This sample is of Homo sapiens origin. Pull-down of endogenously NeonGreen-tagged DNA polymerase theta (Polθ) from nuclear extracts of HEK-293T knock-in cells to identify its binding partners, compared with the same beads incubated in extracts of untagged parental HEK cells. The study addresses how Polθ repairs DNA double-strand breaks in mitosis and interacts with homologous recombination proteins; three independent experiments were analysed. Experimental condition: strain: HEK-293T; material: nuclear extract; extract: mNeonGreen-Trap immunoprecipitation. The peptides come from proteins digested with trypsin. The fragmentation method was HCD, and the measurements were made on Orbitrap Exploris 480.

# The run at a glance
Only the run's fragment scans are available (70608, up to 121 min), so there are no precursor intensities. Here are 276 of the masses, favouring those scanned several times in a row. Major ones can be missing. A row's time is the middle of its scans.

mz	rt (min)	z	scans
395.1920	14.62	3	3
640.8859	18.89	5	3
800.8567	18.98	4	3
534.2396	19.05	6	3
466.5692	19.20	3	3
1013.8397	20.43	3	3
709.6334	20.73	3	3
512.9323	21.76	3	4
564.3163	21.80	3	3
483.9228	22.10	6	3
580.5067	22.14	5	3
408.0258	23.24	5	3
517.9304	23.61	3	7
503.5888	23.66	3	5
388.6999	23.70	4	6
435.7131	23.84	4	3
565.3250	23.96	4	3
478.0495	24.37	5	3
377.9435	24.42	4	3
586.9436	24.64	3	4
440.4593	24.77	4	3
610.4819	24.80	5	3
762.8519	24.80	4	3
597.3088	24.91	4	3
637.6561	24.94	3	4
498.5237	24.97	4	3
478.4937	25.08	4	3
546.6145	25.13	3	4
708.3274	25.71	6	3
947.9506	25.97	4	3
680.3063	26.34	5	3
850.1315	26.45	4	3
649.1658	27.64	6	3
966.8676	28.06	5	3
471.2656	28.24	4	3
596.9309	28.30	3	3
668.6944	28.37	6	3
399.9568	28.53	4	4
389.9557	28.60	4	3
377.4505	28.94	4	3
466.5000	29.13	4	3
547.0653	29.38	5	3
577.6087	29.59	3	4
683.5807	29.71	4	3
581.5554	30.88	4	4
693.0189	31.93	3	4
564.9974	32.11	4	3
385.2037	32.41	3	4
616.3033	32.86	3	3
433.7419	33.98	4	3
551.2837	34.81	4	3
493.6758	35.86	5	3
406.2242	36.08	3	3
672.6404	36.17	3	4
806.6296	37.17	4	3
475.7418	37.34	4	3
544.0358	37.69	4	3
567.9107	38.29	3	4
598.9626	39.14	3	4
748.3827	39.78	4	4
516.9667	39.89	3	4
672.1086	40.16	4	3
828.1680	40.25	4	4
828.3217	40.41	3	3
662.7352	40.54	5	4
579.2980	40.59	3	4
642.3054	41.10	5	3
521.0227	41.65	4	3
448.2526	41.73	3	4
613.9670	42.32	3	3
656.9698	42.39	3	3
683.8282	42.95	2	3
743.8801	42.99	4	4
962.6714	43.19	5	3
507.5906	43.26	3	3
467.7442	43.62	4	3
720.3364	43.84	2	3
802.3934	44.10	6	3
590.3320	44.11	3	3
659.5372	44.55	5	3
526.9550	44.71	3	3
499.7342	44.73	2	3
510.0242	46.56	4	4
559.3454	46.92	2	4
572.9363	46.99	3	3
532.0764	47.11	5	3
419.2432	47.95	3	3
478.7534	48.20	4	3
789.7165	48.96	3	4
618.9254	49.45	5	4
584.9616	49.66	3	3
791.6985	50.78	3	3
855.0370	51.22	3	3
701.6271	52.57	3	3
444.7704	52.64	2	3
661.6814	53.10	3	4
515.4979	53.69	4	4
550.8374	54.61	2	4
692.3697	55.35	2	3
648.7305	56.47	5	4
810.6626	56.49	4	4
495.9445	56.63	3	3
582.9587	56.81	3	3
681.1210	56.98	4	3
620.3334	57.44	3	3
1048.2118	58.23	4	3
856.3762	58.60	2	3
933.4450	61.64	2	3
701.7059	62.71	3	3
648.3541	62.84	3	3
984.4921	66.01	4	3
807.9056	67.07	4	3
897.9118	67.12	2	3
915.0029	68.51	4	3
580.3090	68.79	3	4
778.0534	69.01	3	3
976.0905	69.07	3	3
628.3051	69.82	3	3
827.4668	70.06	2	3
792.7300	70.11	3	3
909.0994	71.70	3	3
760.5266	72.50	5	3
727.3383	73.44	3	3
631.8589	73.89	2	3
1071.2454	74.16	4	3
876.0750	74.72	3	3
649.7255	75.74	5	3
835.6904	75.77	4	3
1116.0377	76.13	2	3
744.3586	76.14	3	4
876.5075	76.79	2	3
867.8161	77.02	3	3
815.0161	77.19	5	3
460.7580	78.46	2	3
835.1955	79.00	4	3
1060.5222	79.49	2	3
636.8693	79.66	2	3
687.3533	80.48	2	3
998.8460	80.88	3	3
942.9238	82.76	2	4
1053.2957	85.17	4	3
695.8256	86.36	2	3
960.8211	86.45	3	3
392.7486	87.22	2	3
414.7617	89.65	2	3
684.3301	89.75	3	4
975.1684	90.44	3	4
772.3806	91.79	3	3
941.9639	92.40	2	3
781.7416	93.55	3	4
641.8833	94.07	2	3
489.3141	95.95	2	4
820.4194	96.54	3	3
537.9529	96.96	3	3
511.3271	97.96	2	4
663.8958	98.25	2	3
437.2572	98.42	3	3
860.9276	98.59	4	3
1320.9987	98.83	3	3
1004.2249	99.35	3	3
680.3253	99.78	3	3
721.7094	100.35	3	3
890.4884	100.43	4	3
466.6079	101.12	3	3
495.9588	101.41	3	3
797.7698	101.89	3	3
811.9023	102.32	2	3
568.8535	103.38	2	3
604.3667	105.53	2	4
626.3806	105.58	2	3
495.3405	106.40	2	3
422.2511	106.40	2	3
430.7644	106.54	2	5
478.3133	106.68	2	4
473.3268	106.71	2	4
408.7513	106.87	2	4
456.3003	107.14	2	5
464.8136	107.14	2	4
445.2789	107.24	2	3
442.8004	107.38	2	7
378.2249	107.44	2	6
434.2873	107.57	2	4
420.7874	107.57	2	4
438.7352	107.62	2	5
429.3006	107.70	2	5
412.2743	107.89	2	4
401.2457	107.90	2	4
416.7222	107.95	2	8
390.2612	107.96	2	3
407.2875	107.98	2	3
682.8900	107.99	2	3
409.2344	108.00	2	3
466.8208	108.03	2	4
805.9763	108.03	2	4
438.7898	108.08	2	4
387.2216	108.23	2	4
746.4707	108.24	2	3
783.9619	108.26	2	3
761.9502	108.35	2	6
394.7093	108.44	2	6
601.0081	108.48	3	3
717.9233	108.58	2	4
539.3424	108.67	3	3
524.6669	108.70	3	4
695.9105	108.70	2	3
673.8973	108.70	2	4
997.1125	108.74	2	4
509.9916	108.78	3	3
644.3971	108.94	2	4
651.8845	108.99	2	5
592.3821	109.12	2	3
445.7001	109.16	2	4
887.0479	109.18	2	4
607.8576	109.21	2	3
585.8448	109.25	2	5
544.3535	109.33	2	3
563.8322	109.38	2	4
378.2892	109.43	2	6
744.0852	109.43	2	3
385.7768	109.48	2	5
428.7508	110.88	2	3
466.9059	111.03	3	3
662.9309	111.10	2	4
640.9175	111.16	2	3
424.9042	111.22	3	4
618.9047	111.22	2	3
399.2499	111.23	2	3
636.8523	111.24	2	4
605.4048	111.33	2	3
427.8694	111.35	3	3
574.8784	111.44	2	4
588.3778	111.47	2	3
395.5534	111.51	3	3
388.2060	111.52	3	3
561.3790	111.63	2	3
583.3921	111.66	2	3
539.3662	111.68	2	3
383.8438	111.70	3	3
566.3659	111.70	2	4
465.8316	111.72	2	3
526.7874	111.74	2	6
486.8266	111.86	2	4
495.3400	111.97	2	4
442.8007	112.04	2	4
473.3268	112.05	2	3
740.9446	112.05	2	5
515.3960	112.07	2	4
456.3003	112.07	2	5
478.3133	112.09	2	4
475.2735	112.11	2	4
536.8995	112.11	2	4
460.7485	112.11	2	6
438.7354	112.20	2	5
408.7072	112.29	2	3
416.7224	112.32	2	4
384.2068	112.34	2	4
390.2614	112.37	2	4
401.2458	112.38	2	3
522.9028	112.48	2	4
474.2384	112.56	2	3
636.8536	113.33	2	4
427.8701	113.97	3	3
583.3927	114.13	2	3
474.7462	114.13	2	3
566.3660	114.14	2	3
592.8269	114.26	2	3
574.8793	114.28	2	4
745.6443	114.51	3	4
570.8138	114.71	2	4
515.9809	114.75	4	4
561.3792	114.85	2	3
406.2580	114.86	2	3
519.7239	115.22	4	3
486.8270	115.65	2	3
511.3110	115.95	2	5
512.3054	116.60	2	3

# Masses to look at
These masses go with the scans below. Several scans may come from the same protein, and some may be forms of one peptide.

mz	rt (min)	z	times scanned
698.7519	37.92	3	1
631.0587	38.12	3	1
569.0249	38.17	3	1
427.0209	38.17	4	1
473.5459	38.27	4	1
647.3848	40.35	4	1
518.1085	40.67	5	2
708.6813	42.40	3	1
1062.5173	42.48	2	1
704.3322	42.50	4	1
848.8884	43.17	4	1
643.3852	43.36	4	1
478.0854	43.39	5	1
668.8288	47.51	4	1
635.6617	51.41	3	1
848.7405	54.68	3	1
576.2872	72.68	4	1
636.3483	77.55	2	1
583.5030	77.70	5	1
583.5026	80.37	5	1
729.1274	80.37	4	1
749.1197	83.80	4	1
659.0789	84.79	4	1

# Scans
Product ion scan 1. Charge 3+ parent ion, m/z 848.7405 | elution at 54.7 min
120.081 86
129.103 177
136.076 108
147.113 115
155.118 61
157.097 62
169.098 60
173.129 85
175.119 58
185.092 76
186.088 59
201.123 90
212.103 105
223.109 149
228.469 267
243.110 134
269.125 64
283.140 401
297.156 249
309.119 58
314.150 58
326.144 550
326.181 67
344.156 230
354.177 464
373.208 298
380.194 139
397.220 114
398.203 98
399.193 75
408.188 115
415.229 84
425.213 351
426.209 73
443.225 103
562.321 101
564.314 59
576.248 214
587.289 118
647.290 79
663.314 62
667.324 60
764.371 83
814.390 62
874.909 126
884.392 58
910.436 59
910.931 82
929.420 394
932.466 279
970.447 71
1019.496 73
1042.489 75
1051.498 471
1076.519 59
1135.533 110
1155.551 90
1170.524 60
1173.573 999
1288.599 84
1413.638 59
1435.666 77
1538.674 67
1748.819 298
Call: GGQTVPGQAPLCFDPGSPASDKTEGK
Conf.: 99%
From: Zinc finger protein 512B (ZNF512B, Q96KM6)
Ion assignments:
147.113: y1
562.321: y5
764.371: y7
932.466: y9
1019.496: y10
1076.519: y11
1173.573: y12
587.289: y12++
1288.599: y13
1435.666: y14
1538.674: y15
1748.819: y17
874.909: y17++
910.436: y18++
1051.498: y21++
243.110: b3
344.156: b4
443.225: b5
129.103: y1-H2O
1155.551: y12-H2O
1042.489: y21-H2O++
326.144: b4-H2O
425.213: b5-H2O
415.229: a5
157.097: SP-CO internal
169.098: AP internal
173.129: TV-CO internal
185.092: SP internal
186.088: GQ internal
201.123: TV internal
283.140: PGQ internal
297.156: QAP internal
314.150: PLC internal
354.177: PGQA internal
564.314: PGQAPL internal
576.248: PLCFD internal
120.081: imm. F
910.931: y18++ isotope

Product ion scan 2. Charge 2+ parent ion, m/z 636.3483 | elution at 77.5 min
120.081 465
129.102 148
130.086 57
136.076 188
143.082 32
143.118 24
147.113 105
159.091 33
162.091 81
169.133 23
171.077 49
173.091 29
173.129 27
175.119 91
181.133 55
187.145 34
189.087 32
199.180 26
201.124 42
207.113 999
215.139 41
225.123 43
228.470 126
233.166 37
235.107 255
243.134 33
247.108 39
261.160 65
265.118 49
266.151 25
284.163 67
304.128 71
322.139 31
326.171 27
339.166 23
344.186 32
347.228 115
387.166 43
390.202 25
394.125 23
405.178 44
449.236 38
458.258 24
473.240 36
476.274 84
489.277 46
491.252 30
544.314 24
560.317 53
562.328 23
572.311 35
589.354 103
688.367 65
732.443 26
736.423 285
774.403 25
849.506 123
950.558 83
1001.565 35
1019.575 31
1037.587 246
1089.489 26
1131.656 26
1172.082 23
Call: SFSTLFLETVK
Conf.: 99%
From: Centromere protein C (CENPC, Q03188)
Ion assignments:
147.113: y1
347.228: y3
476.274: y4
589.354: y5
736.423: y6
849.506: y7
950.558: y8
1037.587: y9
235.107: b2
322.139: b3
129.102: y1-H2O
130.086: y1-NH3
458.258: y4-H2O
1019.575: y9-H2O
304.128: b3-H2O
405.178: b4-H2O
207.113: a2
171.077: ST-H2O internal
173.129: TV-CO internal
187.145: TL-CO internal
189.087: ST internal
201.124: TV internal
215.139: TL internal
225.123: LE-H2O internal
233.166: LF-CO internal
243.134: LE internal
261.160: LF internal
390.202: FLE internal
449.236: FSTL internal
491.252: FLET internal
120.081: imm. F

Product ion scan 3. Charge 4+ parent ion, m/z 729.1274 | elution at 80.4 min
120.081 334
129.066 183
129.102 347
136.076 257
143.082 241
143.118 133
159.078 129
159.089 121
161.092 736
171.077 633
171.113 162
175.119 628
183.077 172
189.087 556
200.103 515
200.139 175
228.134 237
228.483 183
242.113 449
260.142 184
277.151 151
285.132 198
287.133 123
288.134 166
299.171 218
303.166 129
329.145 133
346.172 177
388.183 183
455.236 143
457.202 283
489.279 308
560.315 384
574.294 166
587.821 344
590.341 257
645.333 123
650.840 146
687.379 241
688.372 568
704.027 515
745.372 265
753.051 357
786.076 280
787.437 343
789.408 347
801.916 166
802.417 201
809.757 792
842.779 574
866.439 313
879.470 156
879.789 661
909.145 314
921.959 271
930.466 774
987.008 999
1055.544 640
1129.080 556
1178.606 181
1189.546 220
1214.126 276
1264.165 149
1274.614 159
Call: TSAQVAVFHLQEIAEDELARDWTKR
Conf.: 99%
From: Zinc finger protein 512B (ZNF512B, Q96KM6)
Ion assignments:
175.119: y1
590.341: y4
587.821: y9++
645.333: y10++
745.372: y12++
801.916: y13++
866.439: y14++
930.466: y15++
987.008: y16++
1055.544: y17++
704.027: y17+++
1129.080: y18++
753.051: y18+++
1178.606: y19++
786.076: y19+++
1214.126: y20++
809.757: y20+++
842.779: y21+++
909.145: y23+++
189.087: b2
388.183: b4
921.959: y15-NH3++
171.077: b2-H2O
242.113: b3-H2O
161.092: a2
143.118: VA-CO internal
159.078: SA internal
171.113: VA internal
200.103: AQ internal
200.139: QV-CO internal
228.134: QV internal
287.133: SAQ internal
288.134: WT internal
299.171: AQV internal
120.081: imm. F
159.089: imm. W
802.417: y13++ isotope

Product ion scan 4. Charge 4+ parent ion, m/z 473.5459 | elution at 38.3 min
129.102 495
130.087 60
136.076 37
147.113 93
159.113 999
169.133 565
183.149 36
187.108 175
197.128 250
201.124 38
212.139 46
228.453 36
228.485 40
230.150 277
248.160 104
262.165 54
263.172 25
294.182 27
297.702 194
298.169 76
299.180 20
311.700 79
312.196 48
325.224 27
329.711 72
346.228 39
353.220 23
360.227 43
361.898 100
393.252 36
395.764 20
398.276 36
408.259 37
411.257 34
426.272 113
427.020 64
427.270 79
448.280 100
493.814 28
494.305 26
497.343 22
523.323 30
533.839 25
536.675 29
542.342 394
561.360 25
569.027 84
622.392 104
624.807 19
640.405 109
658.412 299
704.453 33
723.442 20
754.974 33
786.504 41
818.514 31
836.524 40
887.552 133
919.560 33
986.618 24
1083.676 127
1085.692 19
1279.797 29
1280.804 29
Call: SVPVTKPVPVTKPITVTK
Conf.: 99%
From: Zinc finger protein 512B (ZNF512B, Q96KM6)
Ion assignments:
147.113: y1
248.160: y2
448.280: y4
561.360: y5
658.412: y6
329.711: y6++
786.504: y7
887.552: y8
986.618: y9
493.814: y9++
1083.676: y10
542.342: y10++
361.898: y10+++
1279.797: y12
640.405: y12++
427.270: y12+++
704.453: y13++
754.974: y14++
536.675: y15+++
569.027: y16+++
427.020: y16++++
187.108: b2
129.102: y1-H2O
130.087: y1-NH3
230.150: y2-H2O
159.113: a2
169.133: VP-CO internal
197.128: VP internal
201.124: VT internal
294.182: PVP internal
325.224: KPV internal
393.252: PVPV internal
411.257: PITV internal
426.272: PVTK internal
523.323: PVTKP internal
622.392: PVTKPV internal
1280.804: y12 isotope

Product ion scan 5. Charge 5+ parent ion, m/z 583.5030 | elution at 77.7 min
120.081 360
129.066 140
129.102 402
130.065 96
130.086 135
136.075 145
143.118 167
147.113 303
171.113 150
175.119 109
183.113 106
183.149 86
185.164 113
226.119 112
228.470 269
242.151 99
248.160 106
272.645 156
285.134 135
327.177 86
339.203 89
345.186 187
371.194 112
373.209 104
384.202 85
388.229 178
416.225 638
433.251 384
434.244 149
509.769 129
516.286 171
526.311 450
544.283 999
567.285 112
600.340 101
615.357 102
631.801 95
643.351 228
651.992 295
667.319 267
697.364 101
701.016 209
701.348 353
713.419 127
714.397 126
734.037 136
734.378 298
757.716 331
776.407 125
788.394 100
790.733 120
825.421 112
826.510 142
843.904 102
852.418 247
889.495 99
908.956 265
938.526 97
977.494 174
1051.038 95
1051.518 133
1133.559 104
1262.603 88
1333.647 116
Call: RTSAQVAVFHLQEIAEDELARDWTK
Conf.: 99%
From: Zinc finger protein 512B (ZNF512B, Q96KM6)
Ion assignments:
147.113: y1
248.160: y2
434.244: y3
776.407: y6
889.495: y7
509.769: y8++
1133.559: y9
567.285: y9++
1262.603: y10
631.801: y10++
1333.647: y11
667.319: y11++
788.394: y13++
852.418: y14++
908.956: y15++
977.494: y16++
651.992: y16+++
1051.038: y17++
701.016: y17+++
734.037: y18+++
757.716: y19+++
790.733: y20+++
345.186: b3
416.225: b4
544.283: b5
272.645: b5++
643.351: b6
714.397: b7
734.378: b13++
129.102: y1-H2O
130.086: y1-NH3
843.904: y14-NH3++
327.177: b3-H2O
697.364: b7-NH3
388.229: a4
516.286: a5
615.357: a6
143.118: VA-CO internal
171.113: VA internal
242.151: LQ internal
285.134: FH internal
371.194: LQE internal
384.202: VFH internal
120.081: imm. F
701.348: y17+++ isotope

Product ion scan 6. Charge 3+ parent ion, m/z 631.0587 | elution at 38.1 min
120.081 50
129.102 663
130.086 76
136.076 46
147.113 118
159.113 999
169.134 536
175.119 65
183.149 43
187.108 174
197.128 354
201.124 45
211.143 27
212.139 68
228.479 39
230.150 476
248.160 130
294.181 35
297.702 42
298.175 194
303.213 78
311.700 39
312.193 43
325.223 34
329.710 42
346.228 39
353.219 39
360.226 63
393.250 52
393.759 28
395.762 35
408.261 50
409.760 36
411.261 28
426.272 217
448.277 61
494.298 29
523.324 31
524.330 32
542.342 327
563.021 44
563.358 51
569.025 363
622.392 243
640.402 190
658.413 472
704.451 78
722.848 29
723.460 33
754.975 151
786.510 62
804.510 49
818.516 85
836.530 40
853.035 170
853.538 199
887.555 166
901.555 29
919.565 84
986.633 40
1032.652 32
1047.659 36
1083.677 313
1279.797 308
Same neutral mass as scan 4, in a different charge state and at about the same time. The peaks in common include scan 4's y9, y10, y10++, y12, y12++, y13++, y14++ and y16+++.
Call: SVPVTKPVPVTKPITVTK
Conf.: 99%
From: Zinc finger protein 512B (ZNF512B, Q96KM6)
Ion assignments:
147.113: y1
248.160: y2
448.277: y4
658.413: y6
329.710: y6++
786.510: y7
393.759: y7++
887.555: y8
986.633: y9
1083.677: y10
542.342: y10++
1279.797: y12
640.402: y12++
704.451: y13++
754.975: y14++
804.510: y15++
853.035: y16++
569.025: y16+++
187.108: b2
129.102: y1-H2O
130.086: y1-NH3
230.150: y2-H2O
298.175: b6-NH3++
494.298: b10-NH3++
159.113: a2
169.134: VP-CO internal
183.149: PI-CO internal
197.128: VP internal
201.124: VT internal
211.143: PI internal
294.181: PVP internal
312.193: PIT internal
325.223: KPV internal
393.250: PVPV internal
411.261: PITV internal
426.272: PVTK internal
523.324: PVTKP internal
622.392: PVTKPV internal
853.538: y16++ isotope

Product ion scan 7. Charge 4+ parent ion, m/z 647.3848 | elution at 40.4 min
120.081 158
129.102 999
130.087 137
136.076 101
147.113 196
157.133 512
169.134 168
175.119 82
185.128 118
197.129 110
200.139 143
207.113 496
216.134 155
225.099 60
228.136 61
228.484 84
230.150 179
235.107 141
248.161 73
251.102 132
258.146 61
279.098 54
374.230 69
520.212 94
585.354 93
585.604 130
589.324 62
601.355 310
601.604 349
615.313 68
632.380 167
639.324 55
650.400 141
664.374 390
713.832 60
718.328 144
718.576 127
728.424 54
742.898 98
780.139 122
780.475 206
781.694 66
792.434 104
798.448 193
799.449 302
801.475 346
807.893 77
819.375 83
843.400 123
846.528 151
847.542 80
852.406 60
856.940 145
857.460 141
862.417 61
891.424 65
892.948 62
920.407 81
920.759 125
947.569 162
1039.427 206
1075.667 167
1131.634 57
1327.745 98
Call: AIPVTRPVPVTKPVTVSRPM(ox)PVTK
Conf.: 90%
From: Zinc finger protein 512B (ZNF512B, Q96KM6)
Ion assignments:
147.113: y1
248.161: y2
1131.634: y10
1327.745: y12
664.374: y12++
728.424: y13++
801.475: y22+++
601.355: y22++++
185.128: b2
129.102: y1-H2O
130.087: y1-NH3
230.150: y2-H2O
780.475: y7-CH4SO
632.380: y12-CH4SO++
157.133: a2
650.400: PVTRPV internal
601.604: y22++++ isotope

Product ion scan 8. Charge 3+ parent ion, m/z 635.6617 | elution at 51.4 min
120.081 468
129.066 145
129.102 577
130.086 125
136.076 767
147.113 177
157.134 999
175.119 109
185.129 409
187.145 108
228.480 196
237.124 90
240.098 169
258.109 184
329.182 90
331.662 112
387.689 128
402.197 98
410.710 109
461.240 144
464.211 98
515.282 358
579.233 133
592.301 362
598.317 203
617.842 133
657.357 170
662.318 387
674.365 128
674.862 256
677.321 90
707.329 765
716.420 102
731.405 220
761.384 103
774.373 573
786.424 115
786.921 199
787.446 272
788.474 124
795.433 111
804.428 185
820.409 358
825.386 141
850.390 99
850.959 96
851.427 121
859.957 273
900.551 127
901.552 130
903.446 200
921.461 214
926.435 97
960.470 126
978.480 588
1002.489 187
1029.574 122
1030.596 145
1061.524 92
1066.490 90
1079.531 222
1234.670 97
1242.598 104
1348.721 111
Call: KEASLQFVVEPSEATNR
Conf.: 99%
From: Centromere protein C (CENPC, Q03188)
Ion assignments:
175.119: y1
677.321: y6
774.373: y7
387.689: y7++
1002.489: y9
329.182: b3
657.357: b6
804.428: b7
120.081: imm. F
Apparently also in the isolation window: KGTDIM(ox)YTGTLDCWRK (3+, m/z 635.31): y1 147.113, b4 402.197, b5 515.282, y4 592.301, b6 662.318, y5 707.329, y6 820.409, b7 825.386, y7 921.461, b8 926.435, y8 978.480, y9 1079.531, y10 1242.598

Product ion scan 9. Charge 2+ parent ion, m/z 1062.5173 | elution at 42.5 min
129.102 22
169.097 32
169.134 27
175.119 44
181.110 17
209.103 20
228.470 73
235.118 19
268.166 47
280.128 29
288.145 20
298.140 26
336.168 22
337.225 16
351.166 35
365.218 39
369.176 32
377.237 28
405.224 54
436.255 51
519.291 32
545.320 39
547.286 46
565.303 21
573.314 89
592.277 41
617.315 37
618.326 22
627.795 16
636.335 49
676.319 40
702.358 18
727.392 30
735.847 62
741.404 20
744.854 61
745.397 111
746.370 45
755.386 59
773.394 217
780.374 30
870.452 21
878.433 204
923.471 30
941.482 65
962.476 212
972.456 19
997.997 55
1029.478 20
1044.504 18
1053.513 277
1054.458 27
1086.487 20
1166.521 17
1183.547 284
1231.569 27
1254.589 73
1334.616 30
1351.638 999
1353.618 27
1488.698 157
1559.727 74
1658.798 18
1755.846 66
Call: EAPAPVAHPAPGGPEEQWQR
Conf.: 99%
From: Zinc finger protein 512B (ZNF512B, Q96KM6)
Ion assignments:
175.119: y1
617.315: y4
972.456: y7
1029.478: y8
1086.487: y9
1183.547: y10
592.277: y10++
1254.589: y11
627.795: y11++
1351.638: y12
676.319: y12++
1488.698: y13
744.854: y13++
1559.727: y14
780.374: y14++
1658.798: y15
1755.846: y16
878.433: y16++
962.476: y18++
997.997: y19++
298.140: b3
369.176: b4
565.303: b6
636.335: b7
773.394: b8
870.452: b9
941.482: b10
1166.521: y10-NH3
1334.616: y12-NH3
735.847: y13-H2O++
280.128: b3-H2O
351.166: b4-H2O
547.286: b6-H2O
618.326: b7-H2O
755.386: b8-H2O
923.471: b10-H2O
745.397: a8
1053.513: precursor-H2O++
169.097: AP internal
181.110: AH-CO internal
209.103: AH internal
235.118: HP internal
268.166: APV internal
365.218: PAPV internal
405.224: PVAH internal
436.255: PAPVA internal
573.314: PAPVAH internal

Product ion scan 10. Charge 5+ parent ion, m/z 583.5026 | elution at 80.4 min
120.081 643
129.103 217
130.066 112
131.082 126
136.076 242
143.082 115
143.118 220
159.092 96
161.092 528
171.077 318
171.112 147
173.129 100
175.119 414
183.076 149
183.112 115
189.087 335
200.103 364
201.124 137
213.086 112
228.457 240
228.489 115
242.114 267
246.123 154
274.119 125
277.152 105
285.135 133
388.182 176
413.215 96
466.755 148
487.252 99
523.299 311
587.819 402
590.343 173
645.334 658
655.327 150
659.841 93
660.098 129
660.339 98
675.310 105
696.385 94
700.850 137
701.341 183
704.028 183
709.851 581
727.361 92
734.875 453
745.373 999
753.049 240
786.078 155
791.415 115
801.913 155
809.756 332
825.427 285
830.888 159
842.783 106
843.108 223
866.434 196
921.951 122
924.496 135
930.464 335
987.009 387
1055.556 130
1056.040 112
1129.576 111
The same neutral mass as scan 3, at another charge and at about the same time. Shared peaks include that scan's y14++, y15++, y16++, y17+++, y18+++, y19+++, y20+++ and y21+++.
Call: TSAQVAVFHLQEIAEDELARDWTKR
Conf.: 99%
From: Zinc finger protein 512B (ZNF512B, Q96KM6)
Ion assignments:
175.119: y1
590.343: y4
466.755: y7++
523.299: y8++
587.819: y9++
645.334: y10++
709.851: y11++
745.373: y12++
801.913: y13++
866.434: y14++
930.464: y15++
987.009: y16++
704.028: y17+++
753.049: y18+++
786.078: y19+++
809.756: y20+++
842.783: y21+++
189.087: b2
388.182: b4
487.252: b5
700.850: y11-H2O++
701.341: y11-NH3++
921.951: y15-NH3++
171.077: b2-H2O
242.114: b3-H2O
161.092: a2
143.118: VA-CO internal
171.112: VA internal
200.103: AQ internal
285.135: FH internal
120.081: imm. F
159.092: imm. W

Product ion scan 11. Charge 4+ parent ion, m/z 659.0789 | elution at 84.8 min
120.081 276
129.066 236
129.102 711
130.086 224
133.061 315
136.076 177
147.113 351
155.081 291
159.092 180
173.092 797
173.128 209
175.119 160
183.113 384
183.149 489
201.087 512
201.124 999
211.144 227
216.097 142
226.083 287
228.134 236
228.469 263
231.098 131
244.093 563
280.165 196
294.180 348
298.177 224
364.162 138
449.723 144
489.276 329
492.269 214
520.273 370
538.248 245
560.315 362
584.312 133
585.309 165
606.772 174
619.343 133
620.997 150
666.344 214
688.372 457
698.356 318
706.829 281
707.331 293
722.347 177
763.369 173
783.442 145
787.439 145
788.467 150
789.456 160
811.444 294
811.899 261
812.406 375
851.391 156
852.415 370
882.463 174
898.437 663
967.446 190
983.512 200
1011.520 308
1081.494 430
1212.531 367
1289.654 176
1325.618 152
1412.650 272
Call: AENQALRDIPLSLMNDWKDEFK
Conf.: 99%
From: Zinc finger protein 512B (ZNF512B, Q96KM6)
Ion assignments:
147.113: y1
294.180: y2
538.248: y4
666.344: y5
852.415: y6
967.446: y7
1081.494: y8
1212.531: y9
606.772: y9++
1325.618: y10
1412.650: y11
706.829: y11++
763.369: y12++
811.899: y13++
201.087: b2
898.437: b8
449.723: b8++
1011.520: b9
129.102: y1-H2O
130.086: y1-NH3
173.092: a2
280.165: PLS-H2O internal
298.177: PLS internal
120.081: imm. F
159.092: imm. W
707.331: y11++ isotope
812.406: y13++ isotope

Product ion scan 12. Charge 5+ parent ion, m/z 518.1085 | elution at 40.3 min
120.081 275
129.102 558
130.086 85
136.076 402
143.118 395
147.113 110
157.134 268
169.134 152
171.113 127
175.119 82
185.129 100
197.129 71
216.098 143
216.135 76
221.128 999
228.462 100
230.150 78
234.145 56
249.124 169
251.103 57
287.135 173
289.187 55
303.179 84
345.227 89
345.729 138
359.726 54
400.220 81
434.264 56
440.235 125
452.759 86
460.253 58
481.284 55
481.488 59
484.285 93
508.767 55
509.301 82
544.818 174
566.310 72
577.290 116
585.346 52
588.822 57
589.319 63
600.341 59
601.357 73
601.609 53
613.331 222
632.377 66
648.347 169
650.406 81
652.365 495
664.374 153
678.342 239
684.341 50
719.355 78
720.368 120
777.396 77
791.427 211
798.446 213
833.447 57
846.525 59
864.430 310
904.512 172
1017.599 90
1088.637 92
Same neutral mass as scan 7, at another charge and at about the same time. Shared peaks include that scan's b2, y1 and y12++.
Call: AIPVTRPVPVTKPVTVSRPM(ox)PVTK
Conf.: 60%
From: Zinc finger protein 512B (ZNF512B, Q96KM6), if the peptide is right
Ion assignments:
147.113: y1
566.310: y10++
664.374: y12++
481.284: y22^5
185.129: b2
129.102: y1-H2O
130.086: y1-NH3
230.150: y2-H2O
632.377: y12-CH4SO++
157.134: a2
481.488: y22^5 isotope
Apparently also in the isolation window: TFSQALLLTHHQR (3+, m/z 517.95): y1 175.119, b2 249.124, y2 303.179, y3 440.235, y5 678.342, y6 791.427, y7 904.512, y8 1017.599, y9 1088.637

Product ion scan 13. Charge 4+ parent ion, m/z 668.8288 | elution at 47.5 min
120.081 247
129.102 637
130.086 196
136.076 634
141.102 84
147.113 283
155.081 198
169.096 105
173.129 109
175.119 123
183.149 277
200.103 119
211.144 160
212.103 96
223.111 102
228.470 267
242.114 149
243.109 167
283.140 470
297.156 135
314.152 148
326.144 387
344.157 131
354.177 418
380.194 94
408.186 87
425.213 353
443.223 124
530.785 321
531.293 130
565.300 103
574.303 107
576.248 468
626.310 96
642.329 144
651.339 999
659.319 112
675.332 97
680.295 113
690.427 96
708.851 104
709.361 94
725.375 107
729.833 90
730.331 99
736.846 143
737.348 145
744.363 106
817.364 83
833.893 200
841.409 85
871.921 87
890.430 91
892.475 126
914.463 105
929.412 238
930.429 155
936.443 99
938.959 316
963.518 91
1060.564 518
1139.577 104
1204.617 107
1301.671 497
Compared with scan 1, this peptide measures about 128.09 Da heavier. Shared peaks include that scan's b3, b4, b5 and y1. Moved by the same mass, divided by the ion's charge: scan 1's y7 to 892.475 (y8 here), y9 to 1060.564 (y10 here), y11 to 1204.617 (y12 here), y12 to 1301.671 (y13 here), y12++ to 651.339 (y13++ here).
Call: GGQTVPGQAPLCFDPGSPASDKTEGKK
Conf.: 99%
From: Zinc finger protein 512B (ZNF512B, Q96KM6)
Ion assignments:
147.113: y1
892.475: y8
963.518: y9
1060.564: y10
530.785: y10++
574.303: y11++
1204.617: y12
1301.671: y13
651.339: y13++
708.851: y14++
833.893: y16++
890.430: y17++
938.959: y18++
626.310: y18+++
243.109: b3
344.157: b4
443.223: b5
129.102: y1-H2O
130.086: y1-NH3
565.300: y11-H2O++
642.329: y13-H2O++
326.144: b4-H2O
425.213: b5-H2O
141.102: AP-CO internal
155.081: PG internal
169.096: AP internal
183.149: PL-CO internal
200.103: QA internal
211.144: PL internal
242.114: PGS internal
283.140: PGQ internal
297.156: QAP internal
314.152: PLC internal
354.177: PGQA internal
576.248: PLCFD internal
120.081: imm. F

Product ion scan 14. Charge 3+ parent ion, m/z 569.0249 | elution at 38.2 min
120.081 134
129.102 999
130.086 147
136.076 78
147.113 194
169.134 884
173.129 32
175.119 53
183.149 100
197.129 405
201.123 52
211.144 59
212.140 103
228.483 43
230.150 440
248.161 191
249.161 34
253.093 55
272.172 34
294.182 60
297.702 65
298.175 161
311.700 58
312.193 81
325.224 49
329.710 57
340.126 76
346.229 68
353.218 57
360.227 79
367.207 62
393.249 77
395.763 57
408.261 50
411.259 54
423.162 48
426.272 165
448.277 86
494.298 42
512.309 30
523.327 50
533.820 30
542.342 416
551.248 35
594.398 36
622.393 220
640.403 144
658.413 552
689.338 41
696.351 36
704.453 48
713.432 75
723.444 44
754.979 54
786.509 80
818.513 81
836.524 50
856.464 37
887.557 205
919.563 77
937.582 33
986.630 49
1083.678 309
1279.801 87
Against scan 6, this peptide measures about 186.10 Da lighter. Shared peaks include that scan's y8, y9, y10, y10++, y12, y12++, y13++ and y14++.
Call: PVTKPVPVTKPITVTK
Conf.: 99%
From: Zinc finger protein 512B (ZNF512B, Q96KM6)
Ion assignments:
147.113: y1
248.161: y2
448.277: y4
658.413: y6
329.710: y6++
786.509: y7
887.557: y8
986.630: y9
1083.678: y10
542.342: y10++
1279.801: y12
640.403: y12++
704.453: y13++
754.979: y14++
197.129: b2
298.175: b3
426.272: b4
523.327: b5
622.393: b6
311.700: b6++
360.227: b7++
818.513: b8
919.563: b9
129.102: y1-H2O
130.086: y1-NH3
230.150: y2-H2O
408.261: b4-H2O
169.134: a2
594.398: a6
173.129: VT-CO internal
183.149: PI-CO internal
201.123: VT internal
211.144: PI internal
294.182: PVP internal
312.193: PIT internal
325.224: KPV internal
393.249: PVPV internal
411.259: PITV internal
494.298: PVPVT internal
512.309: PITVT internal

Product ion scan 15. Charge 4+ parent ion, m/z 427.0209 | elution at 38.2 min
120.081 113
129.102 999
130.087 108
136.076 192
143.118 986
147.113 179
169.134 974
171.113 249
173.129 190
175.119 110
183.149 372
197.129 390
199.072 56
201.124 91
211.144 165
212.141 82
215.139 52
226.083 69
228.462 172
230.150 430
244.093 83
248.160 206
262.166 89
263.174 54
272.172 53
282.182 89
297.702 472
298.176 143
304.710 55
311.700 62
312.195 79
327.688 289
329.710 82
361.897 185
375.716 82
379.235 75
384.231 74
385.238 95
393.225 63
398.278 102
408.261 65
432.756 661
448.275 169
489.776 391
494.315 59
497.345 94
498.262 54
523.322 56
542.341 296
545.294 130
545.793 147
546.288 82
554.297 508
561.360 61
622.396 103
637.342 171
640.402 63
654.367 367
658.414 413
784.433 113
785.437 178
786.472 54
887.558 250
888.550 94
Same neutral mass as scan 14, at another charge and at about the same time. The peaks in common include scan 14's y1, y2, y4, y6, y6++, y8, y10++ and y12++.
Call: PVTKPVPVTKPITVTK
Conf.: 99%
From: Zinc finger protein 512B (ZNF512B, Q96KM6)
Ion assignments:
147.113: y1
248.160: y2
448.275: y4
561.360: y5
658.414: y6
329.710: y6++
887.558: y8
542.341: y10++
361.897: y10+++
640.402: y12++
197.129: b2
298.176: b3
523.322: b5
262.166: b5++
622.396: b6
311.700: b6++
129.102: y1-H2O
130.087: y1-NH3
230.150: y2-H2O
408.261: b4-H2O
169.134: a2

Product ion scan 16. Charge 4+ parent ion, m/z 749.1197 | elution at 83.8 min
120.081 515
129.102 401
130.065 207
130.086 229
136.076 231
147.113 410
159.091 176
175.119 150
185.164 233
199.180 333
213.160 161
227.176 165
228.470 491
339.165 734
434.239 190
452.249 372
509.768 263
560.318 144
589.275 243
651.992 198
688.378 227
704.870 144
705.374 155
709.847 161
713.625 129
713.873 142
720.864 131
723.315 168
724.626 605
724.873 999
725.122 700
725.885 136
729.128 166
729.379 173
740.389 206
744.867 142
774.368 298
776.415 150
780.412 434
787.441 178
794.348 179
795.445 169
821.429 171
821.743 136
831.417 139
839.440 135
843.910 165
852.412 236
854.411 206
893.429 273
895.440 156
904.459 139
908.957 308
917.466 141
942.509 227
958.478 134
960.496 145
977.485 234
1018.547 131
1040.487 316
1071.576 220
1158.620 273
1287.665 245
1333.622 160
Relative to scan 5, this peptide measures about 79.97 Da heavier. Recurring here: scan 5's y3, y6, y8++, y11, y14++, y15++, y16++ and y16+++. Moved by the same mass, divided by the ion's charge: that scan's b6 to 723.315, b13++ to 774.368.
Call: RTS(ph)AQVAVFHLQEIAEDELARDWTK
Conf.: 65%
Next best: RT(ph)SAQVAVFHLQEIAEDELARDWTK, 25%
Localization is not certain.
From: Zinc finger protein 512B (ZNF512B, Q96KM6)
Ion assignments for the leading candidate:
147.113: y1
434.239: y3
705.374: y5
776.415: y6
1018.547: y8
509.768: y8++
1333.622: y11
852.412: y14++
908.957: y15++
977.485: y16++
651.992: y16+++
723.315: b6
794.348: b7
893.429: b8
1040.487: b9
589.275: b10++
709.847: b12++
774.368: b13++
129.102: y1-H2O
130.086: y1-NH3
843.910: y14-NH3++
795.445: b8-H3PO4
942.509: b9-H3PO4
724.626: precursor-H3PO4++++
744.867: precursor-NH3++++
120.081: imm. F
159.091: imm. W
724.873: precursor-H3PO4++++ isotope
725.122: precursor-H3PO4++++ 2nd isotope

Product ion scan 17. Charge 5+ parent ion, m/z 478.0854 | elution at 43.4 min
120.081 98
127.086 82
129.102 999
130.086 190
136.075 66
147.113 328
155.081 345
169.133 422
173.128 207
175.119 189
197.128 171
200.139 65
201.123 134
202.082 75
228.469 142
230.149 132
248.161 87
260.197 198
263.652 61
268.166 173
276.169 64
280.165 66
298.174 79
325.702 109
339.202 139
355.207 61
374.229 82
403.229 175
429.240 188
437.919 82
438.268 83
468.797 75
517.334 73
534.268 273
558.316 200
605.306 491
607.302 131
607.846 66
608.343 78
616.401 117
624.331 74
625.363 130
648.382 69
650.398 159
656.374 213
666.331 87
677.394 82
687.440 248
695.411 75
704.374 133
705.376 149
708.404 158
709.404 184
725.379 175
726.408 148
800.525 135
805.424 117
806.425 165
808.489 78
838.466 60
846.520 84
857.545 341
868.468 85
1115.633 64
Call: PVTRPVPVTKPVTVSRPMPVTK
Conf.: 99%
From: Zinc finger protein 512B (ZNF512B, Q96KM6)
Ion assignments:
147.113: y1
248.161: y2
1115.633: y10
558.316: y10++
607.846: y11++
656.374: y12++
437.919: y12+++
197.128: b2
298.174: b3
276.169: b5++
650.398: b6
325.702: b6++
374.229: b7++
846.520: b8
648.382: b18+++
129.102: y1-H2O
130.086: y1-NH3
230.149: y2-H2O
280.165: b3-H2O
169.133: a2
355.207: TRP internal
608.343: y11++ isotope

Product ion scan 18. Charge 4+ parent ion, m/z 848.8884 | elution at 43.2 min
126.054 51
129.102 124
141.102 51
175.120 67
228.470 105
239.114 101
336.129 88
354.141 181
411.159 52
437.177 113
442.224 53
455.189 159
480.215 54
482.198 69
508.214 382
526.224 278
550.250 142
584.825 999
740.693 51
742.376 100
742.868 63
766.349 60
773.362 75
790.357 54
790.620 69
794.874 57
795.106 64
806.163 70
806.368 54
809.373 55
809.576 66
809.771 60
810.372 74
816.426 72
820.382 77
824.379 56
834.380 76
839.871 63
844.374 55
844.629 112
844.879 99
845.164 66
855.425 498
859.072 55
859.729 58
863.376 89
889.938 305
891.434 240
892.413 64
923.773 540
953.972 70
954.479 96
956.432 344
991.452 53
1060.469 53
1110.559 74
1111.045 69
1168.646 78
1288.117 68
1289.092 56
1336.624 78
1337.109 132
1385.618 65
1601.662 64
Call: SEHTAPPPEEPTDKS(ph)PEAEDPLGVERTPSGR
Conf.: 90%
From: Zinc finger protein 512B (ZNF512B, Q96KM6)
Ion assignments:
175.120: y1
1168.646: y11
584.825: y11++
742.376: y14++
855.425: y16++
1060.469: y19++
773.362: y21+++
1337.109: y24++
1385.618: y25++
956.432: y26+++
354.141: b3
455.189: b4
526.224: b5
889.938: y17-H3PO4++
953.972: y18-H3PO4++
1110.559: y21-H3PO4++
1288.117: y24-H3PO4++
1336.624: y25-H3PO4++
336.129: b3-H2O
437.177: b4-H2O
508.214: b5-H2O
824.379: precursor-H3PO4++++
844.374: precursor-H2O++++
844.629: precursor-NH3++++
239.114: HT internal
550.250: PPPEE internal
844.879: precursor-NH3++++ isotope
954.479: y18-H3PO4++ isotope

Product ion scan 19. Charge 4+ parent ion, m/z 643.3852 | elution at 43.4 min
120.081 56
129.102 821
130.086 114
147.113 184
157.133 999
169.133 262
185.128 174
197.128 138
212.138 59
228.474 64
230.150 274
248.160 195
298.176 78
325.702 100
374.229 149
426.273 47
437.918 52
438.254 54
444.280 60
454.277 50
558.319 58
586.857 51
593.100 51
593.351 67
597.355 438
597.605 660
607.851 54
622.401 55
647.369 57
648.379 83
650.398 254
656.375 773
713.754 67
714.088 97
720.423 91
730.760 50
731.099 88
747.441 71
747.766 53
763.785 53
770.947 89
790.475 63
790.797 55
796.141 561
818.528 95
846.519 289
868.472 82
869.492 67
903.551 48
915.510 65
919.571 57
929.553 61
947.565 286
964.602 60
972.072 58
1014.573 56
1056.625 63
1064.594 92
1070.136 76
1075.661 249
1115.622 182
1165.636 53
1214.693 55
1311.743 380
Compared with scan 7, this peptide measures about 16.00 Da lighter. The peaks in common include that scan's b2, y1 and y2. Shifted by that mass, divided by the ion's charge: scan 7's y10 to 1115.622, y12 to 1311.743, y12++ to 656.375, y13++ to 720.423, y22+++ to 796.141.
Call: AIPVTRPVPVTKPVTVSRPMPVTK
Conf.: 99%
From: Zinc finger protein 512B (ZNF512B, Q96KM6)
Ion assignments:
147.113: y1
248.160: y2
444.280: y4
915.510: y8
1014.573: y9
1115.622: y10
558.319: y10++
1214.693: y11
607.851: y11++
1311.743: y12
656.375: y12++
437.918: y12+++
720.423: y13++
770.947: y14++
730.760: y20+++
763.785: y21+++
796.141: y22+++
597.355: y22++++
185.128: b2
129.102: y1-H2O
130.086: y1-NH3
230.150: y2-H2O
426.273: y4-H2O
647.369: y12-H2O++
157.133: a2
169.133: PV-CO internal
197.128: PV internal
298.176: PVT internal
454.277: PVTR internal
650.398: PVTRPV internal
438.254: y12+++ isotope
597.605: y22++++ isotope
731.099: y20+++ isotope

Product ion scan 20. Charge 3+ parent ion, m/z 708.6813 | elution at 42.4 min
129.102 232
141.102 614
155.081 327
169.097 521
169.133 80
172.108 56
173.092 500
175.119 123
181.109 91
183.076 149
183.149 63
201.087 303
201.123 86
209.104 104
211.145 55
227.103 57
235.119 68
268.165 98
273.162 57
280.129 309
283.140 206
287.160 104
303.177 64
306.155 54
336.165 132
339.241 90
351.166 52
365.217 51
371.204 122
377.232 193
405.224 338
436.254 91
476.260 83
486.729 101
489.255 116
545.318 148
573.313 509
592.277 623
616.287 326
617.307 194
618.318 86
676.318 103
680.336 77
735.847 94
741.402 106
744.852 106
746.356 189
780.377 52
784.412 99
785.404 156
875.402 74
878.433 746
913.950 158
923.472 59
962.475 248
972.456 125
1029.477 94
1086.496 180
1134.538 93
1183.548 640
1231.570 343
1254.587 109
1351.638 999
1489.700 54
Same neutral mass as scan 9, in a different charge state and at about the same time. Shared peaks include that scan's y10++, y11, y12, y12++, y13++, y14++, y16++ and y18++.
Call: EAPAPVAHPAPGGPEEQWQR
Conf.: 99%
From: Zinc finger protein 512B (ZNF512B, Q96KM6)
Ion assignments:
175.119: y1
303.177: y2
489.255: y3
746.356: y5
875.402: y6
972.456: y7
486.729: y7++
1029.477: y8
1086.496: y9
1183.548: y10
592.277: y10++
1254.587: y11
1351.638: y12
676.318: y12++
744.852: y13++
780.377: y14++
878.433: y16++
913.950: y17++
962.475: y18++
201.087: b2
735.847: y13-H2O++
183.076: b2-H2O
280.129: b3-H2O
351.166: b4-H2O
618.318: b7-H2O
923.472: b10-H2O
1489.700: b16-H2O
173.092: a2
141.102: AP-CO internal
155.081: PG internal
169.097: AP internal
181.109: AH-CO internal
209.104: AH internal
227.103: PE internal
235.119: HP internal
268.165: APV internal
283.140: APGG internal
306.155: AHP internal
365.217: PAPV internal
405.224: PVAH internal
436.254: PAPVA internal
573.313: PAPVAH internal

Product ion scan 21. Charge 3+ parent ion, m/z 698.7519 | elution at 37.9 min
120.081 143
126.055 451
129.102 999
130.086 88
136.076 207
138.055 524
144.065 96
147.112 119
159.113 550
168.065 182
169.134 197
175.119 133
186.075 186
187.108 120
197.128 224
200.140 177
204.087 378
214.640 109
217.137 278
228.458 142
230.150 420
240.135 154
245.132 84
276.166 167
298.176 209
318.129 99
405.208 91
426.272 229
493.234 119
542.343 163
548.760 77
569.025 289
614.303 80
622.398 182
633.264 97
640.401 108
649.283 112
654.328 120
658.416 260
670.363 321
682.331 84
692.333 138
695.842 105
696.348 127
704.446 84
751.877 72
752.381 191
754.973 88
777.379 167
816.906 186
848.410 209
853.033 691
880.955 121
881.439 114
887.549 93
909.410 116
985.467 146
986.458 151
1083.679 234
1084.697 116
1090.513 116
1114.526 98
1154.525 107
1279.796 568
Call: no confident match

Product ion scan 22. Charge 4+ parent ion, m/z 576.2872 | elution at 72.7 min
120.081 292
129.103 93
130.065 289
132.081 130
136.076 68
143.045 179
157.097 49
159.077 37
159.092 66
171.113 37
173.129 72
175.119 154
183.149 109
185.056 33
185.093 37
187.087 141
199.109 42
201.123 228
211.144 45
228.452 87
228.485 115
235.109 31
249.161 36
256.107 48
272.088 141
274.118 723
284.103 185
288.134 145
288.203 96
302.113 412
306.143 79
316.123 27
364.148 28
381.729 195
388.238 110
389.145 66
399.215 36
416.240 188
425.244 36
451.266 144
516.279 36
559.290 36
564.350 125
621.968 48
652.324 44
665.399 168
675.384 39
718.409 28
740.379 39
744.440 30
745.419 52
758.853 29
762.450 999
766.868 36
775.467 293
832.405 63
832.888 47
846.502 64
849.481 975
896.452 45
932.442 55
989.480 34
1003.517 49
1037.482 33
Call: DIPLSLMNDWKDEFKAHSR
Conf.: 90%
From: Zinc finger protein 512B (ZNF512B, Q96KM6)
Ion assignments:
175.119: y1
399.215: y3
745.419: y6
989.480: y8
559.290: y9++
652.324: y10++
766.868: y12++
932.442: y15++
621.968: y15+++
201.123: a2
120.081: imm. F
159.092: imm. W
Apparently also in the isolation window: DWSPTLYIR (2+, m/z 575.80): y2 288.203, b2 302.113, b3 389.145, y3 451.266, y4 564.350, y5 665.399, y6 762.450, y7 849.481

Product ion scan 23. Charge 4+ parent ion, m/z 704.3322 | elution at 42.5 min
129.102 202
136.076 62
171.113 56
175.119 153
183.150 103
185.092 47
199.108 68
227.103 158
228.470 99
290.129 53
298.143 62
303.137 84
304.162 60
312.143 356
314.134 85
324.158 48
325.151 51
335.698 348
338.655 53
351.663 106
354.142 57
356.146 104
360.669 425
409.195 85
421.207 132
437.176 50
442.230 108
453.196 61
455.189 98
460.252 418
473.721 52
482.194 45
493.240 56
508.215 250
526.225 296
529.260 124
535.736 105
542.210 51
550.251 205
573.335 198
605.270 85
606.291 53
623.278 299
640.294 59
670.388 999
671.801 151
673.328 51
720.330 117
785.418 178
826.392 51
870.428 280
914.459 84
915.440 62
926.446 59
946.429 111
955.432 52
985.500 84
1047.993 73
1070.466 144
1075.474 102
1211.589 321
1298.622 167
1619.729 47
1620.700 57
Compared with scan 18, this peptide measures about 578.22 Da lighter. Recurring here: scan 18's b3, b4, b5 and y1. Moved by the same mass, divided by the ion's charge: that scan's y24++ to 1047.993 (y19++ here).
Call: SEHTAPPPEEPTDKSPEAEDPLGVER
Conf.: 99%
From: Zinc finger protein 512B (ZNF512B, Q96KM6)
Ion assignments:
175.119: y1
304.162: y2
460.252: y4
573.335: y5
670.388: y6
335.698: y6++
785.418: y7
914.459: y8
985.500: y9
1211.589: y11
1298.622: y12
870.428: y16++
1047.993: y19++
354.142: b3
455.189: b4
526.225: b5
623.278: b6
312.143: b6++
720.330: b7
360.669: b7++
409.195: b8++
946.429: b9
473.721: b9++
1075.474: b10
437.176: b4-H2O
508.215: b5-H2O
605.270: b6-H2O
303.137: b6-H2O++
351.663: b7-H2O++
171.113: LG internal
185.092: SP internal
199.108: PT internal
227.103: PE internal
314.134: PTD internal
324.158: PPE internal
356.146: PEE internal
421.207: PPPE internal
442.230: PTDK internal
453.196: PPEE internal
529.260: PTDKS internal
542.210: PEAED internal
550.251: PPPEE internal

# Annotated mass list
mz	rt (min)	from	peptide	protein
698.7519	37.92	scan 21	unassigned	-
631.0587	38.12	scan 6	SVPVTKPVPVTKPITVTK	ZNF512B
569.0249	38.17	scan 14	PVTKPVPVTKPITVTK	ZNF512B
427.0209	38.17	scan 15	PVTKPVPVTKPITVTK	ZNF512B
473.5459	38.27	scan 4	SVPVTKPVPVTKPITVTK	ZNF512B
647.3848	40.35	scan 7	AIPVTRPVPVTKPVTVSRPM(ox)PVTK	ZNF512B
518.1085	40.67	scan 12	AIPVTRPVPVTKPVTVSRPM(ox)PVTK (uncertain)	ZNF512B, if the peptide is right
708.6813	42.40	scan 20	EAPAPVAHPAPGGPEEQWQR	ZNF512B
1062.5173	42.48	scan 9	EAPAPVAHPAPGGPEEQWQR	ZNF512B
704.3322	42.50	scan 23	SEHTAPPPEEPTDKSPEAEDPLGVER	ZNF512B
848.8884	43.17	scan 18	SEHTAPPPEEPTDKS(ph)PEAEDPLGVERTPSGR	ZNF512B
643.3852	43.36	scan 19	AIPVTRPVPVTKPVTVSRPMPVTK	ZNF512B
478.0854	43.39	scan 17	PVTRPVPVTKPVTVSRPMPVTK	ZNF512B
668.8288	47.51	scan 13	GGQTVPGQAPLCFDPGSPASDKTEGKK	ZNF512B
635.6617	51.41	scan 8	KEASLQFVVEPSEATNR	CENPC
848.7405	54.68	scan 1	GGQTVPGQAPLCFDPGSPASDKTEGK	ZNF512B
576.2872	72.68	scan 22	DIPLSLMNDWKDEFKAHSR	ZNF512B
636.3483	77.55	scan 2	SFSTLFLETVK	CENPC
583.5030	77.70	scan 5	RTSAQVAVFHLQEIAEDELARDWTK	ZNF512B
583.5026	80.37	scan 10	TSAQVAVFHLQEIAEDELARDWTKR	ZNF512B
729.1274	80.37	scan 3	TSAQVAVFHLQEIAEDELARDWTKR	ZNF512B
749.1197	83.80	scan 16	RTS(ph)AQVAVFHLQEIAEDELARDWTK (site uncertain)	ZNF512B
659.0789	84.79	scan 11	AENQALRDIPLSLMNDWKDEFK	ZNF512B

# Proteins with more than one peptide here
- Scans 1, 3, 4, 5, 6, 7, 9, 10, 11, 13, 14, 15, 16, 17, 18, 19, 20, 22 and 23: 13 peptides of Zinc finger protein 512B (ZNF512B, Q96KM6). These scans cover residues 47-73, 79-104, 227-250, 263-280, 483-502, 651-681 and 684-709 of its 892 residues. Scan 12 may belong here too.
- Scans 2 and 8: 2 peptides of Centromere protein C (CENPC, Q03188). These scans cover residues 93-109 and 261-271 of its 943 residues.